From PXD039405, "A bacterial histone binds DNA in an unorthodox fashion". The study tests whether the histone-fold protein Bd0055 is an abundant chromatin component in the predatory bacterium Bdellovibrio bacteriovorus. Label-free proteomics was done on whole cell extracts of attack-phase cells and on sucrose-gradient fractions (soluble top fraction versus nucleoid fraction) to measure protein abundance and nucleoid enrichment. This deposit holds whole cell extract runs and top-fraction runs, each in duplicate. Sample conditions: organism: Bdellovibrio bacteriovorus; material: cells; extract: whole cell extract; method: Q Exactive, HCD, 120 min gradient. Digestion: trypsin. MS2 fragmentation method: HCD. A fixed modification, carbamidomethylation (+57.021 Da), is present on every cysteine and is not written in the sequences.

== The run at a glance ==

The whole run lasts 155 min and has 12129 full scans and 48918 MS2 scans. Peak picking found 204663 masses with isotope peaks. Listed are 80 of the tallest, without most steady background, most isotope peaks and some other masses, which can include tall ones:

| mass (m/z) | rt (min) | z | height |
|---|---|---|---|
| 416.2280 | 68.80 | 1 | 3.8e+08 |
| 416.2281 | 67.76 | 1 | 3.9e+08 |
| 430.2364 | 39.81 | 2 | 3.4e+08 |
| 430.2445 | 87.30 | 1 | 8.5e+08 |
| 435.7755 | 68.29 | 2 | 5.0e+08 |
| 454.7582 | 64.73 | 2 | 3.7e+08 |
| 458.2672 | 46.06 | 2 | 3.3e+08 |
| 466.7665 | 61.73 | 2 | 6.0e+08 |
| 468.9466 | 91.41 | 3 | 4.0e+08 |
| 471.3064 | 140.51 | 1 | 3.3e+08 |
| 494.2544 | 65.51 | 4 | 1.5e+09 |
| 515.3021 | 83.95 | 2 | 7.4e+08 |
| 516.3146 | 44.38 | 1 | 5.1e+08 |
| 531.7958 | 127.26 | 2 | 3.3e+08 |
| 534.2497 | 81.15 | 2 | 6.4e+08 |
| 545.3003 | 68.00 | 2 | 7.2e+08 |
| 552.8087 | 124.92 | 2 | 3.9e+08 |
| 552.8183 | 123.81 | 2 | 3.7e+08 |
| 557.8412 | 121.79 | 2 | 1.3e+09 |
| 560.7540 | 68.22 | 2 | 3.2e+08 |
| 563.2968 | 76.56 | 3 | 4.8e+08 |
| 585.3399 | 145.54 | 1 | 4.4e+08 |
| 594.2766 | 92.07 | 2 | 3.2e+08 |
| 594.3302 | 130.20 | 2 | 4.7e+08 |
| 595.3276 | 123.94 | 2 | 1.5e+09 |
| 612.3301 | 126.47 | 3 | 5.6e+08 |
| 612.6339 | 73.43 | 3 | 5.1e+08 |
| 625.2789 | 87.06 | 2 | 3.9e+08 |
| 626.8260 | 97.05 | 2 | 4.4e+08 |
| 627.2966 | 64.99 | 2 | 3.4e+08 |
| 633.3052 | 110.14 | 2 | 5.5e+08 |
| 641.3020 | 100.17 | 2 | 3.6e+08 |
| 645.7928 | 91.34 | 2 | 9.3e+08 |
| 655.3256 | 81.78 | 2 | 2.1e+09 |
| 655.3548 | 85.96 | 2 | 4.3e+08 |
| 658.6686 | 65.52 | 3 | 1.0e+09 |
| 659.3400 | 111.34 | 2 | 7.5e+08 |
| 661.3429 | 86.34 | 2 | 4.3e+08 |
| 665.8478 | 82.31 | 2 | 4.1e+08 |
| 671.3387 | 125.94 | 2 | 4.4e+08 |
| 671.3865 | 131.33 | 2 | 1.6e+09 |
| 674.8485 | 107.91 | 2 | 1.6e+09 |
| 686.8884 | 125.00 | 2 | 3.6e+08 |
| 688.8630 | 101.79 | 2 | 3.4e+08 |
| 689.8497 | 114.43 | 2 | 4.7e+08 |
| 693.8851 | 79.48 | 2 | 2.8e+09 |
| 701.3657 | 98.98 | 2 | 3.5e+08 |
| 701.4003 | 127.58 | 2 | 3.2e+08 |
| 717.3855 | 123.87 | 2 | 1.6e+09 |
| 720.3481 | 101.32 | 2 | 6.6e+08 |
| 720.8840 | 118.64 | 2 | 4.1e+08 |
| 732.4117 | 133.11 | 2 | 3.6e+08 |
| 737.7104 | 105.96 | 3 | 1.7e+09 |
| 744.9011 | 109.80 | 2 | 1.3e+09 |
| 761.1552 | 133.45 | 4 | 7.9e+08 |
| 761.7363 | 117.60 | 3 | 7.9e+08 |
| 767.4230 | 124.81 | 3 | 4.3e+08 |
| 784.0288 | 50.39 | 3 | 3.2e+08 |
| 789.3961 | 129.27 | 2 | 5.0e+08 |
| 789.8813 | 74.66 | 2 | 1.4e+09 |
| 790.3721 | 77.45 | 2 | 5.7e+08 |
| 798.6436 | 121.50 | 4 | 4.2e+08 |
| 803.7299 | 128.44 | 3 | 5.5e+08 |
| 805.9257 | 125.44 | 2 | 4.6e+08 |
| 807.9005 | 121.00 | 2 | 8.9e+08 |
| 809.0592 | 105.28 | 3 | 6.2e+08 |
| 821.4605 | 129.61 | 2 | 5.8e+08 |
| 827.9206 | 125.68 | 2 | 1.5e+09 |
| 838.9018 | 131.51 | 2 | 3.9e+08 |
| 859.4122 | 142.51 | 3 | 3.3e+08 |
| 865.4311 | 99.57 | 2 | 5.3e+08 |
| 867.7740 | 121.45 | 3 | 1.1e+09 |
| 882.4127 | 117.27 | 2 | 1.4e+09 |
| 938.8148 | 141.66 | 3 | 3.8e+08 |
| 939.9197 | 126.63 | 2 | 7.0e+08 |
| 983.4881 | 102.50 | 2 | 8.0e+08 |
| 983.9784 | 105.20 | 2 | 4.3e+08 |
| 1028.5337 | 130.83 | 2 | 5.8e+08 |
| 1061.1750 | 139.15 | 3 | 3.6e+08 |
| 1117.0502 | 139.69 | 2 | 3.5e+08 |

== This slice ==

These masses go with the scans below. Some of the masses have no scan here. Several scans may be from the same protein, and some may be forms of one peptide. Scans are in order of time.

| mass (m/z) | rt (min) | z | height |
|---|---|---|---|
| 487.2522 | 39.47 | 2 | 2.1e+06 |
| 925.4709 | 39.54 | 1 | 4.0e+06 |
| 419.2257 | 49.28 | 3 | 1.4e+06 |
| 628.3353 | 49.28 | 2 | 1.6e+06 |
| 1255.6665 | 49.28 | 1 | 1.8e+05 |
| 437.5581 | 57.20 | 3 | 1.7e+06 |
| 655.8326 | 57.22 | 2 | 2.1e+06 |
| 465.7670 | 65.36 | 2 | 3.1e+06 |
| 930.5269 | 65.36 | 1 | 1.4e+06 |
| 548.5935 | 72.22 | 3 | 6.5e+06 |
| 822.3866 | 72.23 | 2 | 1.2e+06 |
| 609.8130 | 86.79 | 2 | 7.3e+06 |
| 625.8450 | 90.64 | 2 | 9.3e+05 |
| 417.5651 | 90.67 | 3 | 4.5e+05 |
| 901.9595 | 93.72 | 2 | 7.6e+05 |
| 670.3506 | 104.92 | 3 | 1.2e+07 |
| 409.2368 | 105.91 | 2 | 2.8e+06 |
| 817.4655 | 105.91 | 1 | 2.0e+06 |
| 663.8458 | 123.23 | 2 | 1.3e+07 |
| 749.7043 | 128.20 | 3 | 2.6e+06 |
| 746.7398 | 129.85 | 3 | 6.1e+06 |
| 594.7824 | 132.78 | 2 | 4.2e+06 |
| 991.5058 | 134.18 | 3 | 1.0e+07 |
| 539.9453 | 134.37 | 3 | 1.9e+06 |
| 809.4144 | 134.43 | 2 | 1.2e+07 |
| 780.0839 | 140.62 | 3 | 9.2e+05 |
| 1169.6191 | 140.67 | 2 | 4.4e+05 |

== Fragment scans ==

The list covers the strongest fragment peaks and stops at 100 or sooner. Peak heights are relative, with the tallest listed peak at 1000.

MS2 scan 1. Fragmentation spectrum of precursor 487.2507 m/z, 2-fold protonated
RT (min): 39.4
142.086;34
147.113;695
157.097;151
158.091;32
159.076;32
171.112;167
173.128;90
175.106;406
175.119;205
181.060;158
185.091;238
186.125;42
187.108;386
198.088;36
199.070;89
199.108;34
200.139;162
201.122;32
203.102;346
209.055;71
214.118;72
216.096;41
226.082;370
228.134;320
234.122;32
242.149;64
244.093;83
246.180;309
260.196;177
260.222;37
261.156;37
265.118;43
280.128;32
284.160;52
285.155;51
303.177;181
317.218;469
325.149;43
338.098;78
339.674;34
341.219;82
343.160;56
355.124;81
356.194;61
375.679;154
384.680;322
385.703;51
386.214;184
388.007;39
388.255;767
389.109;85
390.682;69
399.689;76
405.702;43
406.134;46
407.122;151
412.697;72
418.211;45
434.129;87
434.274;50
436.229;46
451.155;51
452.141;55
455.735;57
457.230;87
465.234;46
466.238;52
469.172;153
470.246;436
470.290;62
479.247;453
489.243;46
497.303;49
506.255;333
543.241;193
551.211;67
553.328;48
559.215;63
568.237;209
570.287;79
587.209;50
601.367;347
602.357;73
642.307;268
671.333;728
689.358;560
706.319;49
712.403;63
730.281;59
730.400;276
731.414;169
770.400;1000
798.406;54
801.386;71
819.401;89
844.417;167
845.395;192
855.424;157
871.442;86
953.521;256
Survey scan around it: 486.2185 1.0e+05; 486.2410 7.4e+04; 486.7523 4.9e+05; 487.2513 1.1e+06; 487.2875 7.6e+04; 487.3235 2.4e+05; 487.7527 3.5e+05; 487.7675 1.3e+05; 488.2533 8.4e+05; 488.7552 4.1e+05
Rank 1: ENENVAAVK
Est. probability: 95%
From: Cell division protein FtsX (ftsX, Q6MRC2)
Labelled peaks: 147.113 (y1); 246.180 (y2); 317.218 (y3); 388.255 (y4); 601.367 (y6); 244.093 (b2); 712.403 (y7-H2O); 226.082 (b2-H2O); 355.124 (b3-H2O); 469.172 (b4-H2O); 568.237 (b5-H2O); 216.096 (a2); 242.149 (int. VAA); 285.155 (int. NVA); 325.149 (int. ENV-H2O); 341.219 (int. VAAV); 343.160 (int. ENV); 356.194 (int. NVAA)

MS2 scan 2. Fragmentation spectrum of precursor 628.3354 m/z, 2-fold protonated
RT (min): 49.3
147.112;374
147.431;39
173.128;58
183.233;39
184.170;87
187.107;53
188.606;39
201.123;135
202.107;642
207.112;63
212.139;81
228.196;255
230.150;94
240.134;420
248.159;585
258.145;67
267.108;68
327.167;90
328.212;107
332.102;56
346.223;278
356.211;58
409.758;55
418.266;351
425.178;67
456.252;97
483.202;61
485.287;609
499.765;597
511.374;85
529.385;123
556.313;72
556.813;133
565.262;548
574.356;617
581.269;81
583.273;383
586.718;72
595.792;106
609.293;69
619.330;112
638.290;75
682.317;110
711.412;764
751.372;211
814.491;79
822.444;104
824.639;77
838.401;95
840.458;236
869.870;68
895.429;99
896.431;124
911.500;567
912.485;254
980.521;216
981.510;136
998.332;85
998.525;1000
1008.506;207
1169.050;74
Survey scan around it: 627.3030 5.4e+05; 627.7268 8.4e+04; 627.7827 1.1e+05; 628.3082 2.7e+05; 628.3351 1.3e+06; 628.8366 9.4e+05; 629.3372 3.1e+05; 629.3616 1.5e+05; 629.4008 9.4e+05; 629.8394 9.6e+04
Rank 1: GSISAEHGVGLTK
Est. probability: 99%
From: Oxidoreductase (Bd2890, Q6MJ93)
Labelled peaks: 147.112 (y1); 248.159 (y2); 418.266 (y4); 574.356 (y6); 711.412 (y7); 356.211 (y7 2+); 840.458 (y8); 911.500 (y9); 456.252 (y9 2+); 998.525 (y10); 499.765 (y10 2+); 556.313 (y11 2+); 258.145 (b3); 682.317 (b7); 838.401 (b9); 895.429 (b10); 1008.506 (b11); 822.444 (y8-H2O); 980.521 (y10-H2O); 981.510 (y10-NH3); 240.134 (b3-H2O); 327.167 (b4-H2O); 230.150 (a3); 619.330 (precursor-H2O 2+); 173.128 (int. SI-CO); 201.123 (int. SI); 267.108 (int. EH); 425.178 (int. SAEH)

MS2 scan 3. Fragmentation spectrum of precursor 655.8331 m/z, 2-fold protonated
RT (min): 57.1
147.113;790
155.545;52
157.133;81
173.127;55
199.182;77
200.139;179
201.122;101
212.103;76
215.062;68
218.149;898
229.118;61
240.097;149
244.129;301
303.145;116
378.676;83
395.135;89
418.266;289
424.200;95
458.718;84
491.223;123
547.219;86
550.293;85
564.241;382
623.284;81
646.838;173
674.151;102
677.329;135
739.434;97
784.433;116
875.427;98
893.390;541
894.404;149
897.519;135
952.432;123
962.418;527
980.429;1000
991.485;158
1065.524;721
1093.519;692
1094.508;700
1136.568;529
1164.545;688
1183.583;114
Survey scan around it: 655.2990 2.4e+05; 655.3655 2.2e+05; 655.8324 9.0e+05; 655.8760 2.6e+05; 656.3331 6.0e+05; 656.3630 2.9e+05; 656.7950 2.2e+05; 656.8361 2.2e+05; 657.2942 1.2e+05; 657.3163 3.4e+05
Rank 1: YREDISESLAK
Est. probability: 99%
From: Oxidoreductase (Bd2890, Q6MJ93)
Labelled peaks: 147.113 (y1); 218.149 (y2); 418.266 (y4); 991.485 (y9); 564.241 (b4); 677.329 (b5); 893.390 (b7); 980.429 (b8); 1093.519 (b9); 1164.545 (b10); 200.139 (y2-H2O); 201.122 (y2-NH3); 303.145 (b2-NH3); 547.219 (b4-NH3); 962.418 (b8-H2O); 952.432 (a8); 1065.524 (a9); 646.838 (precursor-H2O 2+); 229.118 (int. DI)

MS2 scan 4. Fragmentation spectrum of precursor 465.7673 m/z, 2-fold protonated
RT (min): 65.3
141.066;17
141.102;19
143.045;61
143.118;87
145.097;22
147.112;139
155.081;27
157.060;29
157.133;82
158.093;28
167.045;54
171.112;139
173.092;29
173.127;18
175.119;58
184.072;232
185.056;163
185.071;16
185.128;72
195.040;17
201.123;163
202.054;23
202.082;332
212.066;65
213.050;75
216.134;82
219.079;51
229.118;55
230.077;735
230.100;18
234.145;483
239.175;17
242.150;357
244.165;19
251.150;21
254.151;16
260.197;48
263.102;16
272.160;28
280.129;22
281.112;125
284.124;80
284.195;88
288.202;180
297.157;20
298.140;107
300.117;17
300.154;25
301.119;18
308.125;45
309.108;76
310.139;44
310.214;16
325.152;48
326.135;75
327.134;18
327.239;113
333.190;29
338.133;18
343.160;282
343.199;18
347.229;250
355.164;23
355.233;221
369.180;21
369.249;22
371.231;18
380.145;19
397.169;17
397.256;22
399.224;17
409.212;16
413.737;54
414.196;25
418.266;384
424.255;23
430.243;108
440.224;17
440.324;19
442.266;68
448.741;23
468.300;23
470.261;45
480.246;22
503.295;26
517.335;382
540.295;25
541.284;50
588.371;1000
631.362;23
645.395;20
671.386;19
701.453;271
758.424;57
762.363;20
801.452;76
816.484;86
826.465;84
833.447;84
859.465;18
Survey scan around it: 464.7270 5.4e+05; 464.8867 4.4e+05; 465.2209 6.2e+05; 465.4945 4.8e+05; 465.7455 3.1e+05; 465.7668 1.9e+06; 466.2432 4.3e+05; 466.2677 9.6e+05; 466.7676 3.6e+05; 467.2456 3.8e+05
Rank 1: NDIAVAISK
Est. probability: 99%
From: Oxidoreductase (Bd2890, Q6MJ93)
Labelled peaks: 147.112 (y1); 234.145 (y2); 347.229 (y3); 418.266 (y4); 517.335 (y5); 588.371 (y6); 701.453 (y7); 816.484 (y8); 230.077 (b2); 343.160 (b3); 414.196 (b4); 216.134 (y2-H2O); 201.123 (y4-NH3 2+); 212.066 (b2-H2O); 213.050 (b2-NH3); 325.152 (b3-H2O); 326.135 (b3-NH3); 397.169 (b4-NH3); 202.082 (a2); 143.118 (int. AV-CO); 157.133 (int. IA-CO); 171.112 (int. AV); 185.128 (int. IA); 229.118 (int. DI); 242.150 (int. AVA); 254.151 (int. AIS-H2O); 272.160 (int. AIS); 284.195 (int. IAV); 300.154 (int. DIA); 355.233 (int. IAVA); 371.231 (int. VAIS); 399.224 (int. DIAV)

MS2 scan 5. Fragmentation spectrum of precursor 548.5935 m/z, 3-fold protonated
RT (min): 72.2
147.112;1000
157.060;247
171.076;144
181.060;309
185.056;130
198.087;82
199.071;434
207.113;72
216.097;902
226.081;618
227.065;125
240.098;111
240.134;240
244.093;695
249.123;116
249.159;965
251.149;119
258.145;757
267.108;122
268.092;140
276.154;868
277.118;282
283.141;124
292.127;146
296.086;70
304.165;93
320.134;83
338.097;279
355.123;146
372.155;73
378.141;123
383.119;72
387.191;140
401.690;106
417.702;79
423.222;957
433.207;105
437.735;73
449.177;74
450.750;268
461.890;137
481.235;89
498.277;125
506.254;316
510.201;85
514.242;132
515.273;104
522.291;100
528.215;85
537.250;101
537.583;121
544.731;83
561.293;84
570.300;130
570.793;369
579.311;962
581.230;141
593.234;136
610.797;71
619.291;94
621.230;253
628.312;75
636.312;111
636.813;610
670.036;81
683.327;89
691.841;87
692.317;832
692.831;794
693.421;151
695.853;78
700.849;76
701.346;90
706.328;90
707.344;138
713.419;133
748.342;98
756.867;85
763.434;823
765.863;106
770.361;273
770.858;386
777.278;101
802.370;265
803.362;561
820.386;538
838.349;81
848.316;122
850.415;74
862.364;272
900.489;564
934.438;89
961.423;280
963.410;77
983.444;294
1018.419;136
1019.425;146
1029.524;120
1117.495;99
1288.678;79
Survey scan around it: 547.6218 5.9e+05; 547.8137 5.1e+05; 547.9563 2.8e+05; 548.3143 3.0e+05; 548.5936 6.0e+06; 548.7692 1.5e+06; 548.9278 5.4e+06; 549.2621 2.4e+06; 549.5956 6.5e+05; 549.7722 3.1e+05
Rank 1: NEQDQEHALGVFEK
Est. probability: 99%
From: Oxidoreductase (Bd2890, Q6MJ93)
Labelled peaks: 147.112 (y1); 276.154 (y2); 423.222 (y3); 522.291 (y4); 579.311 (y5); 763.434 (y7); 900.489 (y8); 450.750 (y8 2+); 1029.524 (y9); 515.273 (y9 2+); 636.813 (y11 2+); 700.849 (y12 2+); 244.093 (b2); 372.155 (b3); 258.145 (y2-H2O); 570.300 (y10-H2O 2+); 570.793 (y10-NH3 2+); 691.841 (y12-H2O 2+); 226.081 (b2-H2O); 227.065 (b2-NH3); 355.123 (b3-NH3); 216.097 (a2); 249.123 (int. FE-CO); 267.108 (int. EH); 277.118 (int. FE); 304.165 (int. GVF); 433.207 (int. GVFE); 701.346 (y12 2+ 13C)

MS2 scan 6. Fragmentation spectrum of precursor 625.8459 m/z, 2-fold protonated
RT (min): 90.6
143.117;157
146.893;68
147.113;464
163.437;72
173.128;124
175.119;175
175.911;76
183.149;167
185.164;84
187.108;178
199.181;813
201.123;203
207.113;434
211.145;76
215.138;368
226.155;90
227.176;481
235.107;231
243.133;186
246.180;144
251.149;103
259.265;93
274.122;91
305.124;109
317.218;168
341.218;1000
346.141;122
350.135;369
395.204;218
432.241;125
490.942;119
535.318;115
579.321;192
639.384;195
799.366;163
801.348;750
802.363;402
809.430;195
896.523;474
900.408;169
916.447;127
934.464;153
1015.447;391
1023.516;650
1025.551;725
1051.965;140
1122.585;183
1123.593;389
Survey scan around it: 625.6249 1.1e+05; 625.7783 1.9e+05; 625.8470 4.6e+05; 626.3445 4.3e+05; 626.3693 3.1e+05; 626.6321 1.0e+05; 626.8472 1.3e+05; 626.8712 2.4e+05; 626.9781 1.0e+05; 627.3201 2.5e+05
Rank 1: KVDVMVFDAVK
Est. probability: 99%
From: Oxidoreductase (Bd2890, Q6MJ93)
Labelled peaks: 147.113 (y1); 246.180 (y2); 317.218 (y3); 432.241 (y4); 579.321 (y5); 809.430 (y7); 1023.516 (y9); 1122.585 (y10); 934.464 (b8); 211.145 (b2-NH3); 916.447 (b8-H2O)

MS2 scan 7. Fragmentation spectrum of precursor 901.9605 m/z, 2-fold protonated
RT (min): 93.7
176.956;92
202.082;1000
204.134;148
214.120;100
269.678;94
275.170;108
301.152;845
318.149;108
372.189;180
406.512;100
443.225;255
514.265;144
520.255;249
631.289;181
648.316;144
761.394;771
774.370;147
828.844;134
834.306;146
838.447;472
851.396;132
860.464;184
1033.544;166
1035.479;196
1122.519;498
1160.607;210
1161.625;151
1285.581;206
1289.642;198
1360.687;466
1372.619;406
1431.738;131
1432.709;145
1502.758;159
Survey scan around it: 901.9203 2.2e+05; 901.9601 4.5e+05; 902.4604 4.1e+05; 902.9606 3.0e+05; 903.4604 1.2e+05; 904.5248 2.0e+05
Rank 1: SNVAAAEQTAVLQNMAGK
Est. probability: 99%
From: Cell division protein FtsX (ftsX, Q6MRC2)
Labelled peaks: 204.134 (y2); 275.170 (y3); 520.255 (y5); 648.316 (y6); 761.394 (y7); 860.464 (y8); 1160.607 (y11); 1289.642 (y12); 1360.687 (y13); 1431.738 (y14); 1502.758 (y15); 202.082 (b2); 301.152 (b3); 372.189 (b4); 443.225 (b5); 514.265 (b6); 631.289 (y6-NH3); 214.120 (int. NV)

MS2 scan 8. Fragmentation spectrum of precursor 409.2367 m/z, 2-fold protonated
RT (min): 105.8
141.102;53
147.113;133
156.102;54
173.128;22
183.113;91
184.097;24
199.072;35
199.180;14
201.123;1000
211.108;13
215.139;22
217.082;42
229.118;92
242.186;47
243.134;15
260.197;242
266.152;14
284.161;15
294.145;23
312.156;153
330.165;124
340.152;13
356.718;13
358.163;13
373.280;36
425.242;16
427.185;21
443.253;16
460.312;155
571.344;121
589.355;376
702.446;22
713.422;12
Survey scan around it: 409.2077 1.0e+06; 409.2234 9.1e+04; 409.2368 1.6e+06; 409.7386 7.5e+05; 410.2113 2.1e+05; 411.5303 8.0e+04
Rank 1: DLESILK
Est. probability: 95%
From: Oxidoreductase (Bd2890, Q6MJ93)
Labelled peaks: 147.113 (y1); 260.197 (y2); 373.280 (y3); 460.312 (y4); 589.355 (y5); 702.446 (y6); 229.118 (b2); 358.163 (b3); 242.186 (y2-H2O); 571.344 (y5-H2O); 211.108 (b2-H2O); 340.152 (b3-H2O); 427.185 (b4-H2O); 201.123 (a2); 330.165 (a3); 199.072 (int. ES-H2O); 215.139 (int. LE-CO); 217.082 (int. ES); 243.134 (int. LE); 443.253 (int. LESI)

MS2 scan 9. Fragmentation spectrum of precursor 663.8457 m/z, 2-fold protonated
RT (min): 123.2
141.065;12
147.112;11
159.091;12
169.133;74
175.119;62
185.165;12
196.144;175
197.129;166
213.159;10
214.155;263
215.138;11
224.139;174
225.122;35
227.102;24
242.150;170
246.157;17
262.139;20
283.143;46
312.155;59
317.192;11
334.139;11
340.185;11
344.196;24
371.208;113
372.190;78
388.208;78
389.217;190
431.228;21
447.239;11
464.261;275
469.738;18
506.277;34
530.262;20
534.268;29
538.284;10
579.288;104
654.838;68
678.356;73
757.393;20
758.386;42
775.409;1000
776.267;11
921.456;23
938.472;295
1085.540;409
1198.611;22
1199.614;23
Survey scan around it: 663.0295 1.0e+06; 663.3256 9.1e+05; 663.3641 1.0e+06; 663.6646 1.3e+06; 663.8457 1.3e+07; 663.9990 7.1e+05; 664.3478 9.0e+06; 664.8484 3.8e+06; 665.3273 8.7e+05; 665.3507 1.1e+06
Rank 1: QLFYPVDFAAR
Est. probability: 99%
From: Oxidoreductase (Bd2890, Q6MJ93)
Labelled peaks: 175.119 (y1); 246.157 (y2); 317.192 (y3); 464.261 (y4); 579.288 (y5); 678.356 (y6); 775.409 (y7); 388.208 (y7 2+); 938.472 (y8); 469.738 (y8 2+); 1085.540 (y9); 242.150 (b2); 389.217 (b3); 447.239 (y4-NH3); 757.393 (y7-H2O); 758.386 (y7-NH3); 224.139 (b2-H2O); 225.122 (b2-NH3); 371.208 (b3-H2O); 372.190 (b3-NH3); 534.268 (b4-H2O); 214.155 (a2); 654.838 (precursor-H2O 2+); 169.133 (int. PV-CO); 197.129 (int. PV); 312.155 (int. PVD); 334.139 (int. DFA); 530.262 (int. PVDFA)

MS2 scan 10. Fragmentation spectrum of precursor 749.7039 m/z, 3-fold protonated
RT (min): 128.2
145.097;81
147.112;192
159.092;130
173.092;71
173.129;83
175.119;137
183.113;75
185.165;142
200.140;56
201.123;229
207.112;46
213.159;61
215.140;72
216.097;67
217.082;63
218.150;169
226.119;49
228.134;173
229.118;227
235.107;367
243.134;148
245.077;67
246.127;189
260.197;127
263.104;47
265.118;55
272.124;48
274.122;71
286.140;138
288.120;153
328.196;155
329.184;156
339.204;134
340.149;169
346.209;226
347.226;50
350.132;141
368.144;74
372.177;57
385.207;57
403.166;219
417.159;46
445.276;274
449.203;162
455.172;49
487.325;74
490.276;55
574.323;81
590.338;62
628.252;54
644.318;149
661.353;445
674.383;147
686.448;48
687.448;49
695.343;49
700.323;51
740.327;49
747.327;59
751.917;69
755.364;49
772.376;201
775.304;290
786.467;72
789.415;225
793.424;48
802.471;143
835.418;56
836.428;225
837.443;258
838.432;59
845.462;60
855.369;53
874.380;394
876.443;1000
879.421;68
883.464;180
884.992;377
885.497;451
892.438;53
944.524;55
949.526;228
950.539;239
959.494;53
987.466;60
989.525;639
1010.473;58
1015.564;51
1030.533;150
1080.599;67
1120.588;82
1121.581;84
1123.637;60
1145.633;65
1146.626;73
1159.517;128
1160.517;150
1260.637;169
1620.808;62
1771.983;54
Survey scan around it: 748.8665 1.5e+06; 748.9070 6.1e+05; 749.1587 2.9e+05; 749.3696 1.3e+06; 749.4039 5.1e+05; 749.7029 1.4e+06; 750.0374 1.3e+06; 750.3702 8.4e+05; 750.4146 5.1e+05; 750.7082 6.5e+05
Rank 1: CLEEGWVLDGVISQSEVQAK
Est. probability: 99%
From: Oxidoreductase (Bd2890, Q6MJ93)
Labelled peaks: 147.112 (y1); 218.150 (y2); 346.209 (y3); 445.276 (y4); 574.323 (y5); 661.353 (y6); 789.415 (y7); 876.443 (y8); 989.525 (y9); 1145.633 (y11); 1260.637 (y12); 274.122 (b2); 403.166 (b3); 775.304 (b6); 874.380 (b7); 987.466 (b8); 1159.517 (b10); 200.140 (y2-H2O); 201.123 (y2-NH3); 328.196 (y3-H2O); 329.184 (y3-NH3); 644.318 (y6-NH3); 772.376 (y7-NH3); 246.127 (a2); 185.165 (int. VL-CO); 213.159 (int. VL); 215.140 (int. LE-CO); 216.097 (int. SQ); 217.082 (int. SE); 228.134 (int. VQ); 229.118 (int. LD); 243.134 (int. LE); 272.124 (int. DGV); 286.140 (int. LDG); 372.177 (int. LEE); 385.207 (int. VLDG); 159.092 (imm(W)); 1160.517 (b10 13C)

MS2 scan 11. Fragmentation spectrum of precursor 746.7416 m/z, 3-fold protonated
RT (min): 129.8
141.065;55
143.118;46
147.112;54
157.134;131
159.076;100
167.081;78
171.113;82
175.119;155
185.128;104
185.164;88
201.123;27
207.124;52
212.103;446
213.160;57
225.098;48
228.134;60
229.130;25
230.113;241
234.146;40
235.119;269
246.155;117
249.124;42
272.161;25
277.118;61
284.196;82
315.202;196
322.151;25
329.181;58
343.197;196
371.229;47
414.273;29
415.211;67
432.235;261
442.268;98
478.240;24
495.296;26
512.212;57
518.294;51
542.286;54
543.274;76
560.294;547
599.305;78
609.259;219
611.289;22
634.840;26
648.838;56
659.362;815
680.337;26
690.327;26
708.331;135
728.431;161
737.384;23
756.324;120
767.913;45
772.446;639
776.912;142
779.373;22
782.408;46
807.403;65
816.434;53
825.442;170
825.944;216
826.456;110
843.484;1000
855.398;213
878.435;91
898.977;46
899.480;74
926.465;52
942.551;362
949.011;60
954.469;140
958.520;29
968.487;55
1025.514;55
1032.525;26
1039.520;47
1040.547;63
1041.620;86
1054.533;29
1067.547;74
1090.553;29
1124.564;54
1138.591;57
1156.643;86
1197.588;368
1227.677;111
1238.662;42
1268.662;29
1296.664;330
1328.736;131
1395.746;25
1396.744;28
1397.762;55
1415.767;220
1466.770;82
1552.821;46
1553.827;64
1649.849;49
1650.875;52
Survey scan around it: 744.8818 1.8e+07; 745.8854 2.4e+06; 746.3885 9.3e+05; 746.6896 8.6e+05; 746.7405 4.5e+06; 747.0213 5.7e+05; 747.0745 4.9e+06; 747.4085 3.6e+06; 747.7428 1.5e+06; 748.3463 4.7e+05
Rank 1: ASAIVFPHSTADVVALVQWAR
Est. probability: 99%
From: Oxidoreductase (Bd2890, Q6MJ93)
Labelled peaks: 175.119 (y1); 246.155 (y2); 432.235 (y3); 560.294 (y4); 659.362 (y5); 772.446 (y6); 843.484 (y7); 942.551 (y8); 1041.620 (y9); 1156.643 (y10); 1227.677 (y11); 1328.736 (y12); 1415.767 (y13); 1552.821 (y14); 776.912 (y14 2+); 825.442 (y15 2+); 898.977 (y16 2+); 159.076 (b2); 230.113 (b3); 343.197 (b4); 442.268 (b5); 1197.588 (b12); 599.305 (b12 2+); 1296.664 (b13); 648.838 (b13 2+); 1466.770 (b15); 229.130 (y2-NH3); 415.211 (y3-NH3); 542.286 (y4-H2O); 543.274 (y4-NH3); 826.456 (y7-NH3); 1397.762 (y13-H2O); 767.913 (y14-H2O 2+); 816.434 (y15-H2O 2+); 141.065 (b2-H2O); 212.103 (b3-H2O); 315.202 (a4); 414.273 (a5); 1268.662 (a13); 143.118 (int. VA-CO); 157.134 (int. AI-CO); 171.113 (int. VA); 185.128 (int. AI); 185.164 (int. IV-CO); 207.124 (int. PH-CO); 213.160 (int. IV); 225.098 (int. HS); 228.134 (int. VQ); 235.119 (int. PH); 272.161 (int. SAI); 284.196 (int. AIV); 322.151 (int. PHS); 371.229 (int. SAIV); 609.259 (int. PHSTAD); 825.944 (y15 2+ 13C); 899.480 (y16 2+ 13C); 1553.827 (y14 13C)

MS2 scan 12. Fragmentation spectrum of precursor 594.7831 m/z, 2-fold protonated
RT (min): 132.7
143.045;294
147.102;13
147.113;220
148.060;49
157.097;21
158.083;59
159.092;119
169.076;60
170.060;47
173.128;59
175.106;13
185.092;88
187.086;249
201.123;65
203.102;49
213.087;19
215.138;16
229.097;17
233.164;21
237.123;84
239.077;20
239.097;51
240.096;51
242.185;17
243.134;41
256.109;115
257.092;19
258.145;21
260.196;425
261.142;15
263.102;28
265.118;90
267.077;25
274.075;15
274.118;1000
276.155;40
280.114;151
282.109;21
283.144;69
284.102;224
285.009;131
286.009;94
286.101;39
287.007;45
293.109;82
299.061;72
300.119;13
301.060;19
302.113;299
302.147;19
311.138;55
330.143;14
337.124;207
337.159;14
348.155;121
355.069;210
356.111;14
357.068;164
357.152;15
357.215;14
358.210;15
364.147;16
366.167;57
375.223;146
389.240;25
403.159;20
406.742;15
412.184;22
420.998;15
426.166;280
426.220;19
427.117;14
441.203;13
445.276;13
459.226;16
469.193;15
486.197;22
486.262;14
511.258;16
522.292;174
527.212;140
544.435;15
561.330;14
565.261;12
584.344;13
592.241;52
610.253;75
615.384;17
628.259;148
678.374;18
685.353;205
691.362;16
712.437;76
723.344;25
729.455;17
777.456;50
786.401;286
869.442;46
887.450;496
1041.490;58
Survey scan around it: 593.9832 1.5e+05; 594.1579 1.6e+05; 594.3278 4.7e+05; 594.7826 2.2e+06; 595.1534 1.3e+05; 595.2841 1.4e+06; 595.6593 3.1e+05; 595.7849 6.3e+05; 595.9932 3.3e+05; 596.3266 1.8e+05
Rank 1: DWTTYFDIK
Est. probability: 99%
From: Oxidoreductase (Bd2890, Q6MJ93)
Labelled peaks: 147.113 (y1); 260.196 (y2); 375.223 (y3); 522.292 (y4); 685.353 (y5); 786.401 (y6); 887.450 (y7); 302.113 (b2); 403.159 (b3); 242.185 (y2-H2O); 357.215 (y3-H2O); 869.442 (y7-H2O); 284.102 (b2-H2O); 486.197 (b4-H2O); 274.118 (a2); 175.106 (int. TT-CO); 185.092 (int. TT-H2O); 203.102 (int. TT); 237.123 (int. TY-CO); 263.102 (int. FD); 265.118 (int. TY); 283.144 (int. YF-CO); 311.138 (int. YF); 348.155 (int. TTY-H2O); 366.167 (int. TTY); 412.184 (int. TYF); 426.166 (int. YFD); 527.212 (int. TYFD); 159.092 (imm(W))

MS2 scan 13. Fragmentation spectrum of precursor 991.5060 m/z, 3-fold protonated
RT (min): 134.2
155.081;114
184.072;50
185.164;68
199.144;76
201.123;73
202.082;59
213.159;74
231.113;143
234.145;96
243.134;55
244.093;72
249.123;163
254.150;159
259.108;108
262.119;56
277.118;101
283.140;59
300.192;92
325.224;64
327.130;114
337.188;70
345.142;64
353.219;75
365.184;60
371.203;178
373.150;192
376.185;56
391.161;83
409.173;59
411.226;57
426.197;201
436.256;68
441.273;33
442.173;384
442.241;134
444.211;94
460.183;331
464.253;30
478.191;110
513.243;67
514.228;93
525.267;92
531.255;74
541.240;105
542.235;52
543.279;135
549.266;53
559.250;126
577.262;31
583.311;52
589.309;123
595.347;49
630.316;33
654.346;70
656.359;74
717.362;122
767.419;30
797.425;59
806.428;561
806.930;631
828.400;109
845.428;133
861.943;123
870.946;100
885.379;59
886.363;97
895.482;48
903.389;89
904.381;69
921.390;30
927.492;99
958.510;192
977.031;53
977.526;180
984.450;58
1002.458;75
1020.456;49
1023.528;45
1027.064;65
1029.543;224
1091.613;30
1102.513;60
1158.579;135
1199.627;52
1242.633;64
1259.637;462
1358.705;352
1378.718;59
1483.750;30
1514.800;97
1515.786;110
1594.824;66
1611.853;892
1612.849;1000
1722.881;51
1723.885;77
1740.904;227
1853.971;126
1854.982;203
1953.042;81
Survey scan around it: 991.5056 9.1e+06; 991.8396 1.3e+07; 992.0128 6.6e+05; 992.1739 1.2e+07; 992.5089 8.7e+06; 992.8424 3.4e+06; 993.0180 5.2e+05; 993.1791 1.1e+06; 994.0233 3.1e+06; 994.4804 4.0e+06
Rank 1: EFNSVDQTVVIEPGVVTEALQQFAHSK
Est. probability: 99%
From: Oxidoreductase (Bd2890, Q6MJ93)
Labelled peaks: 234.145 (y2); 371.203 (y3); 442.241 (y4); 589.309 (y5); 717.362 (y6); 845.428 (y7); 958.510 (y8); 1029.543 (y9); 1158.579 (y10); 1259.637 (y11); 630.316 (y11 2+); 1358.705 (y12); 1514.800 (y14); 1611.853 (y15); 806.428 (y15 2+); 1740.904 (y16); 870.946 (y16 2+); 1853.971 (y17); 927.492 (y17 2+); 1953.042 (y18); 977.031 (y18 2+); 277.118 (b2); 391.161 (b3); 478.191 (b4); 577.262 (b5); 921.390 (b8); 1020.456 (b9); 828.400 (y7-NH3); 1594.824 (y15-NH3); 797.425 (y15-H2O 2+); 1722.881 (y16-H2O); 861.943 (y16-H2O 2+); 259.108 (b2-H2O); 373.150 (b3-H2O); 460.183 (b4-H2O); 559.250 (b5-H2O); 903.389 (b8-H2O); 1002.458 (b9-H2O); 1102.513 (b10-NH3); 249.123 (a2); 549.266 (a5); 155.081 (int. PG); 184.072 (int. NS-H2O); 185.164 (int. VI-CO); 199.144 (int. VV); 201.123 (int. TV); 202.082 (int. NS); 213.159 (int. VI); 243.134 (int. IE); 244.093 (int. DQ); 254.150 (int. PGV); 262.119 (int. FN); 300.192 (int. TVV); 327.130 (int. DQT-H2O); 345.142 (int. DQT); 353.219 (int. PGVV); 441.273 (int. VVIE); 444.211 (int. VDQT); 583.311 (int. PGVVTE); 806.930 (y15 2+ 13C); 1612.849 (y15 13C); 1723.885 (y16-H2O 13C); 1854.982 (y17 13C)

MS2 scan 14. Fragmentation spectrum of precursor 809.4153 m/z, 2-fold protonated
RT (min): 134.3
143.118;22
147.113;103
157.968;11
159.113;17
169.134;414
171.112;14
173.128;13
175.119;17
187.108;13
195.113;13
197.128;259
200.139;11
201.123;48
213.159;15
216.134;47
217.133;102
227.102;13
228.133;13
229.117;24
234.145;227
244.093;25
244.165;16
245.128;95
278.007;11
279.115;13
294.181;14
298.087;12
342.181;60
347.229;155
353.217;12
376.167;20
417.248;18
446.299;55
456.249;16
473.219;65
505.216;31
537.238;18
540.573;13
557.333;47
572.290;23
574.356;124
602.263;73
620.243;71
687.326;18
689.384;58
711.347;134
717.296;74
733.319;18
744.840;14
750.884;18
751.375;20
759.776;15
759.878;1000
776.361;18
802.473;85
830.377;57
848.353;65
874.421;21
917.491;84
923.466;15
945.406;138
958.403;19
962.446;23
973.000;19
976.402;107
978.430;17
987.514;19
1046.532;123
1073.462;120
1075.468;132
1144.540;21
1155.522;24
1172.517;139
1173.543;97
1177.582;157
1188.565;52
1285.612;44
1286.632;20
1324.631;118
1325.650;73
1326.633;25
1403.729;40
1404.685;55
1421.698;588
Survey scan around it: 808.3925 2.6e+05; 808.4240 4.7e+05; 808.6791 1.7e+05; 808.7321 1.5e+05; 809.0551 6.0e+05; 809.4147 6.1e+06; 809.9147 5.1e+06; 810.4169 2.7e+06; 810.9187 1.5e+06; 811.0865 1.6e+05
Rank 1: VPPFMEDLDQVLSK
Est. probability: 99%
From: Oxidoreductase (Bd2890, Q6MJ93)
Labelled peaks: 147.113 (y1); 234.145 (y2); 347.229 (y3); 446.299 (y4); 574.356 (y5); 689.384 (y6); 802.473 (y7); 917.491 (y8); 1046.532 (y9); 1177.582 (y10); 1324.631 (y11); 1421.698 (y12); 711.347 (y12 2+); 759.878 (y13 2+); 197.128 (b2); 294.181 (b3); 572.290 (b5); 1172.517 (b10); 216.134 (y2-H2O); 557.333 (y5-NH3); 1404.685 (y12-NH3); 750.884 (y13-H2O 2+); 751.375 (y13-NH3 2+); 169.134 (a2); 1144.540 (a10); 173.128 (int. LS-CO); 195.113 (int. PP); 200.139 (int. QV-CO); 201.123 (int. LS); 213.159 (int. VL); 217.133 (int. PF-CO); 228.133 (int. QV); 229.117 (int. DL); 244.093 (int. DQ); 245.128 (int. PF); 279.115 (int. FM); 342.181 (int. PPF); 376.167 (int. PFM); 456.249 (int. LDQV); 473.219 (int. PPFM); 602.263 (int. PPFME); 717.296 (int. PPFMED); 733.319 (int. PFMEDL)

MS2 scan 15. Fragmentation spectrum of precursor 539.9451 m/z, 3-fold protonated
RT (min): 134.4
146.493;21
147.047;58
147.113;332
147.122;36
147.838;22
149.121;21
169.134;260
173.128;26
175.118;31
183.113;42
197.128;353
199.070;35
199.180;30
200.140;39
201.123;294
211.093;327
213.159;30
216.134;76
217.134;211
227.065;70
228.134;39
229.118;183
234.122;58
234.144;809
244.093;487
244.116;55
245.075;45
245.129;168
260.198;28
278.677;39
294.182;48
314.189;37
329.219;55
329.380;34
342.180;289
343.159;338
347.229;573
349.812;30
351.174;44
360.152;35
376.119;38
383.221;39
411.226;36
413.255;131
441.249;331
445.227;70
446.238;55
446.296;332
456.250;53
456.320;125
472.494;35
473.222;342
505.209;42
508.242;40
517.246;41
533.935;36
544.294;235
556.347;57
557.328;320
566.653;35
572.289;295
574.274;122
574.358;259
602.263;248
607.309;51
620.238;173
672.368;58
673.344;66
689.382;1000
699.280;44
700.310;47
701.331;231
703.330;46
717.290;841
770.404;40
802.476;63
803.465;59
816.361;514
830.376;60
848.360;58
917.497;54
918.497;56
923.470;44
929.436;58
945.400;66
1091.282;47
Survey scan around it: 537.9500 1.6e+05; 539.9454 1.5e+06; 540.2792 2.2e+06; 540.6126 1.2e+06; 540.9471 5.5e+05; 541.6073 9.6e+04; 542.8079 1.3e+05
The same neutral mass as scan 14, at another charge and at about the same time. The peaks in common include scan 14's y1, y2, y3, y4, y5, y6, y7 and y8.
Rank 1: VPPFMEDLDQVLSK
Est. probability: 98%
From: Oxidoreductase (Bd2890, Q6MJ93)
Labelled peaks: 147.113 (y1); 234.144 (y2); 347.229 (y3); 446.296 (y4); 574.358 (y5); 689.382 (y6); 802.476 (y7); 917.497 (y8); 197.128 (b2); 294.182 (b3); 441.249 (b4); 572.289 (b5); 701.331 (b6); 816.361 (b7); 929.436 (b8); 216.134 (y2-H2O); 329.219 (y3-H2O); 556.347 (y5-H2O); 557.328 (y5-NH3); 278.677 (y5-H2O 2+); 169.134 (a2); 413.255 (a4); 544.294 (a5); 533.935 (precursor-H2O 3+); 173.128 (int. LS-CO); 183.113 (int. LS-H2O); 200.140 (int. QV-CO); 201.123 (int. LS); 213.159 (int. VL); 217.134 (int. PF-CO); 227.065 (int. ED-H2O); 228.134 (int. QV); 229.118 (int. DL); 244.093 (int. DQ); 245.075 (int. ED); 245.129 (int. PF); 342.180 (int. PPF); 343.159 (int. DQV); 376.119 (int. MED); 473.222 (int. PPFM); 505.209 (int. PFME); 602.263 (int. PPFME); 620.238 (int. PFMED); 717.290 (int. PPFMED); 918.497 (y8 13C)

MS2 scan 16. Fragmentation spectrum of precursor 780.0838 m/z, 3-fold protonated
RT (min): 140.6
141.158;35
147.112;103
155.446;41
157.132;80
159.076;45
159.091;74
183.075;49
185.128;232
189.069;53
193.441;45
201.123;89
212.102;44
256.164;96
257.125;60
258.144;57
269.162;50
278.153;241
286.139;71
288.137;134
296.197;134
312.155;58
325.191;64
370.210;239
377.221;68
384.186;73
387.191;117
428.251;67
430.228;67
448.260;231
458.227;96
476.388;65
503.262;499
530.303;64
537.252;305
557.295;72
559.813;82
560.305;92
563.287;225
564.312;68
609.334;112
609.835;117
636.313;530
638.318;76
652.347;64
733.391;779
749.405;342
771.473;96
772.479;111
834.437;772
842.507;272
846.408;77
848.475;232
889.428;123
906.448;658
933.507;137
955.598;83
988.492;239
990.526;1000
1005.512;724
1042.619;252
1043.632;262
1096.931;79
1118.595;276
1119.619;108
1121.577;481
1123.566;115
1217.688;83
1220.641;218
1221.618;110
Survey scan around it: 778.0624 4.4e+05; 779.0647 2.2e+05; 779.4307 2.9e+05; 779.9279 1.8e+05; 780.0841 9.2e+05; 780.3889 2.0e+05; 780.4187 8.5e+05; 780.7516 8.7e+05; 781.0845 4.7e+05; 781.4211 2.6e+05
Rank 1: LAANPPPMNVLVMGVTGLDAVMK
Est. probability: 99%
From: Oxidoreductase (Bd2890, Q6MJ93)
Labelled peaks: 147.112 (y1); 278.153 (y2); 377.221 (y3); 448.260 (y4); 563.287 (y5); 733.391 (y7); 834.437 (y8); 933.507 (y9); 990.526 (y10); 1121.577 (y11); 1220.641 (y12); 185.128 (b2); 256.164 (b3); 370.210 (b4); 564.312 (b6); 906.448 (b9); 1005.512 (b10); 1118.595 (b11); 1217.688 (b12); 889.428 (b9-NH3); 988.492 (b10-NH3); 157.132 (a2); 159.076 (int. TG); 189.069 (int. MG); 201.123 (int. VT); 212.102 (int. NP); 257.125 (int. AAN); 258.144 (int. GVT); 286.139 (int. GLD); 288.137 (int. VMG); 537.252 (int. PPPMN); 636.313 (int. PPPMNV); 652.347 (int. PPMNVL)

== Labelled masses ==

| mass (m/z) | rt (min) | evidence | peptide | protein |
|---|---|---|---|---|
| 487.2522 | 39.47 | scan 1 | ENENVAAVK | ftsX |
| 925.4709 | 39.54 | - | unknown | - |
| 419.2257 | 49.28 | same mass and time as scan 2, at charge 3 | GSISAEHGVGLTK | Oxidoreductase (Q6MJ93) |
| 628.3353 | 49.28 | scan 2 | GSISAEHGVGLTK | Oxidoreductase (Q6MJ93) |
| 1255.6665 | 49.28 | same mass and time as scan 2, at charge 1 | GSISAEHGVGLTK | Oxidoreductase (Q6MJ93) |
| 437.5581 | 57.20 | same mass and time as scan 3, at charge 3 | YREDISESLAK | Oxidoreductase (Q6MJ93) |
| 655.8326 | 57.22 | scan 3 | YREDISESLAK | Oxidoreductase (Q6MJ93) |
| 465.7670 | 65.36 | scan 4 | NDIAVAISK | Oxidoreductase (Q6MJ93) |
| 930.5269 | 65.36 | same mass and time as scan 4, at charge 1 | NDIAVAISK | Oxidoreductase (Q6MJ93) |
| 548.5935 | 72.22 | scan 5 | NEQDQEHALGVFEK | Oxidoreductase (Q6MJ93) |
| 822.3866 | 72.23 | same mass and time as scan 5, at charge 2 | NEQDQEHALGVFEK | Oxidoreductase (Q6MJ93) |
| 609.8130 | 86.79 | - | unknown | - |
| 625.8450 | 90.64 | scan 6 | KVDVMVFDAVK | Oxidoreductase (Q6MJ93) |
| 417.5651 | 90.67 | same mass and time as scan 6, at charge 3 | KVDVMVFDAVK | Oxidoreductase (Q6MJ93) |
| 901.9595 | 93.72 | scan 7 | SNVAAAEQTAVLQNMAGK | ftsX |
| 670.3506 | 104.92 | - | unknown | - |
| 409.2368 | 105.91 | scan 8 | DLESILK | Oxidoreductase (Q6MJ93) |
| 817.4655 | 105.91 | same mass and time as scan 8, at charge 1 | DLESILK | Oxidoreductase (Q6MJ93) |
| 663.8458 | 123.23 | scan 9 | QLFYPVDFAAR | Oxidoreductase (Q6MJ93) |
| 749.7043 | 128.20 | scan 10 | CLEEGWVLDGVISQSEVQAK | Oxidoreductase (Q6MJ93) |
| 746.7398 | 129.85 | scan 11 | ASAIVFPHSTADVVALVQWAR | Oxidoreductase (Q6MJ93) |
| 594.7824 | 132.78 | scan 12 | DWTTYFDIK | Oxidoreductase (Q6MJ93) |
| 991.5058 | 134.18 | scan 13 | EFNSVDQTVVIEPGVVTEALQQFAHSK | Oxidoreductase (Q6MJ93) |
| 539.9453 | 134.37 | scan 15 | VPPFMEDLDQVLSK | Oxidoreductase (Q6MJ93) |
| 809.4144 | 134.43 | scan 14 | VPPFMEDLDQVLSK | Oxidoreductase (Q6MJ93) |
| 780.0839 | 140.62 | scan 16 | LAANPPPMNVLVMGVTGLDAVMK | Oxidoreductase (Q6MJ93) |
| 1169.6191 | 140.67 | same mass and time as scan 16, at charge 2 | LAANPPPMNVLVMGVTGLDAVMK | Oxidoreductase (Q6MJ93) |

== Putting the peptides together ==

- Scans 1 and 7: 2 peptides of Cell division protein FtsX (ftsX, Q6MRC2). These scans cover residues 23-31 and 73-90 of its 250 residues.
- Scans 2, 3, 4, 5, 6, 8, 9, 10, 11, 12, 13, 14, 15 and 16: 13 peptides of Oxidoreductase (Bd2890, Q6MJ93). These scans cover residues 8-14, 31-60, 98-135, 212-234, 285-318, 323-333, 339-361, 400-410 and 414-426 of its 461 residues.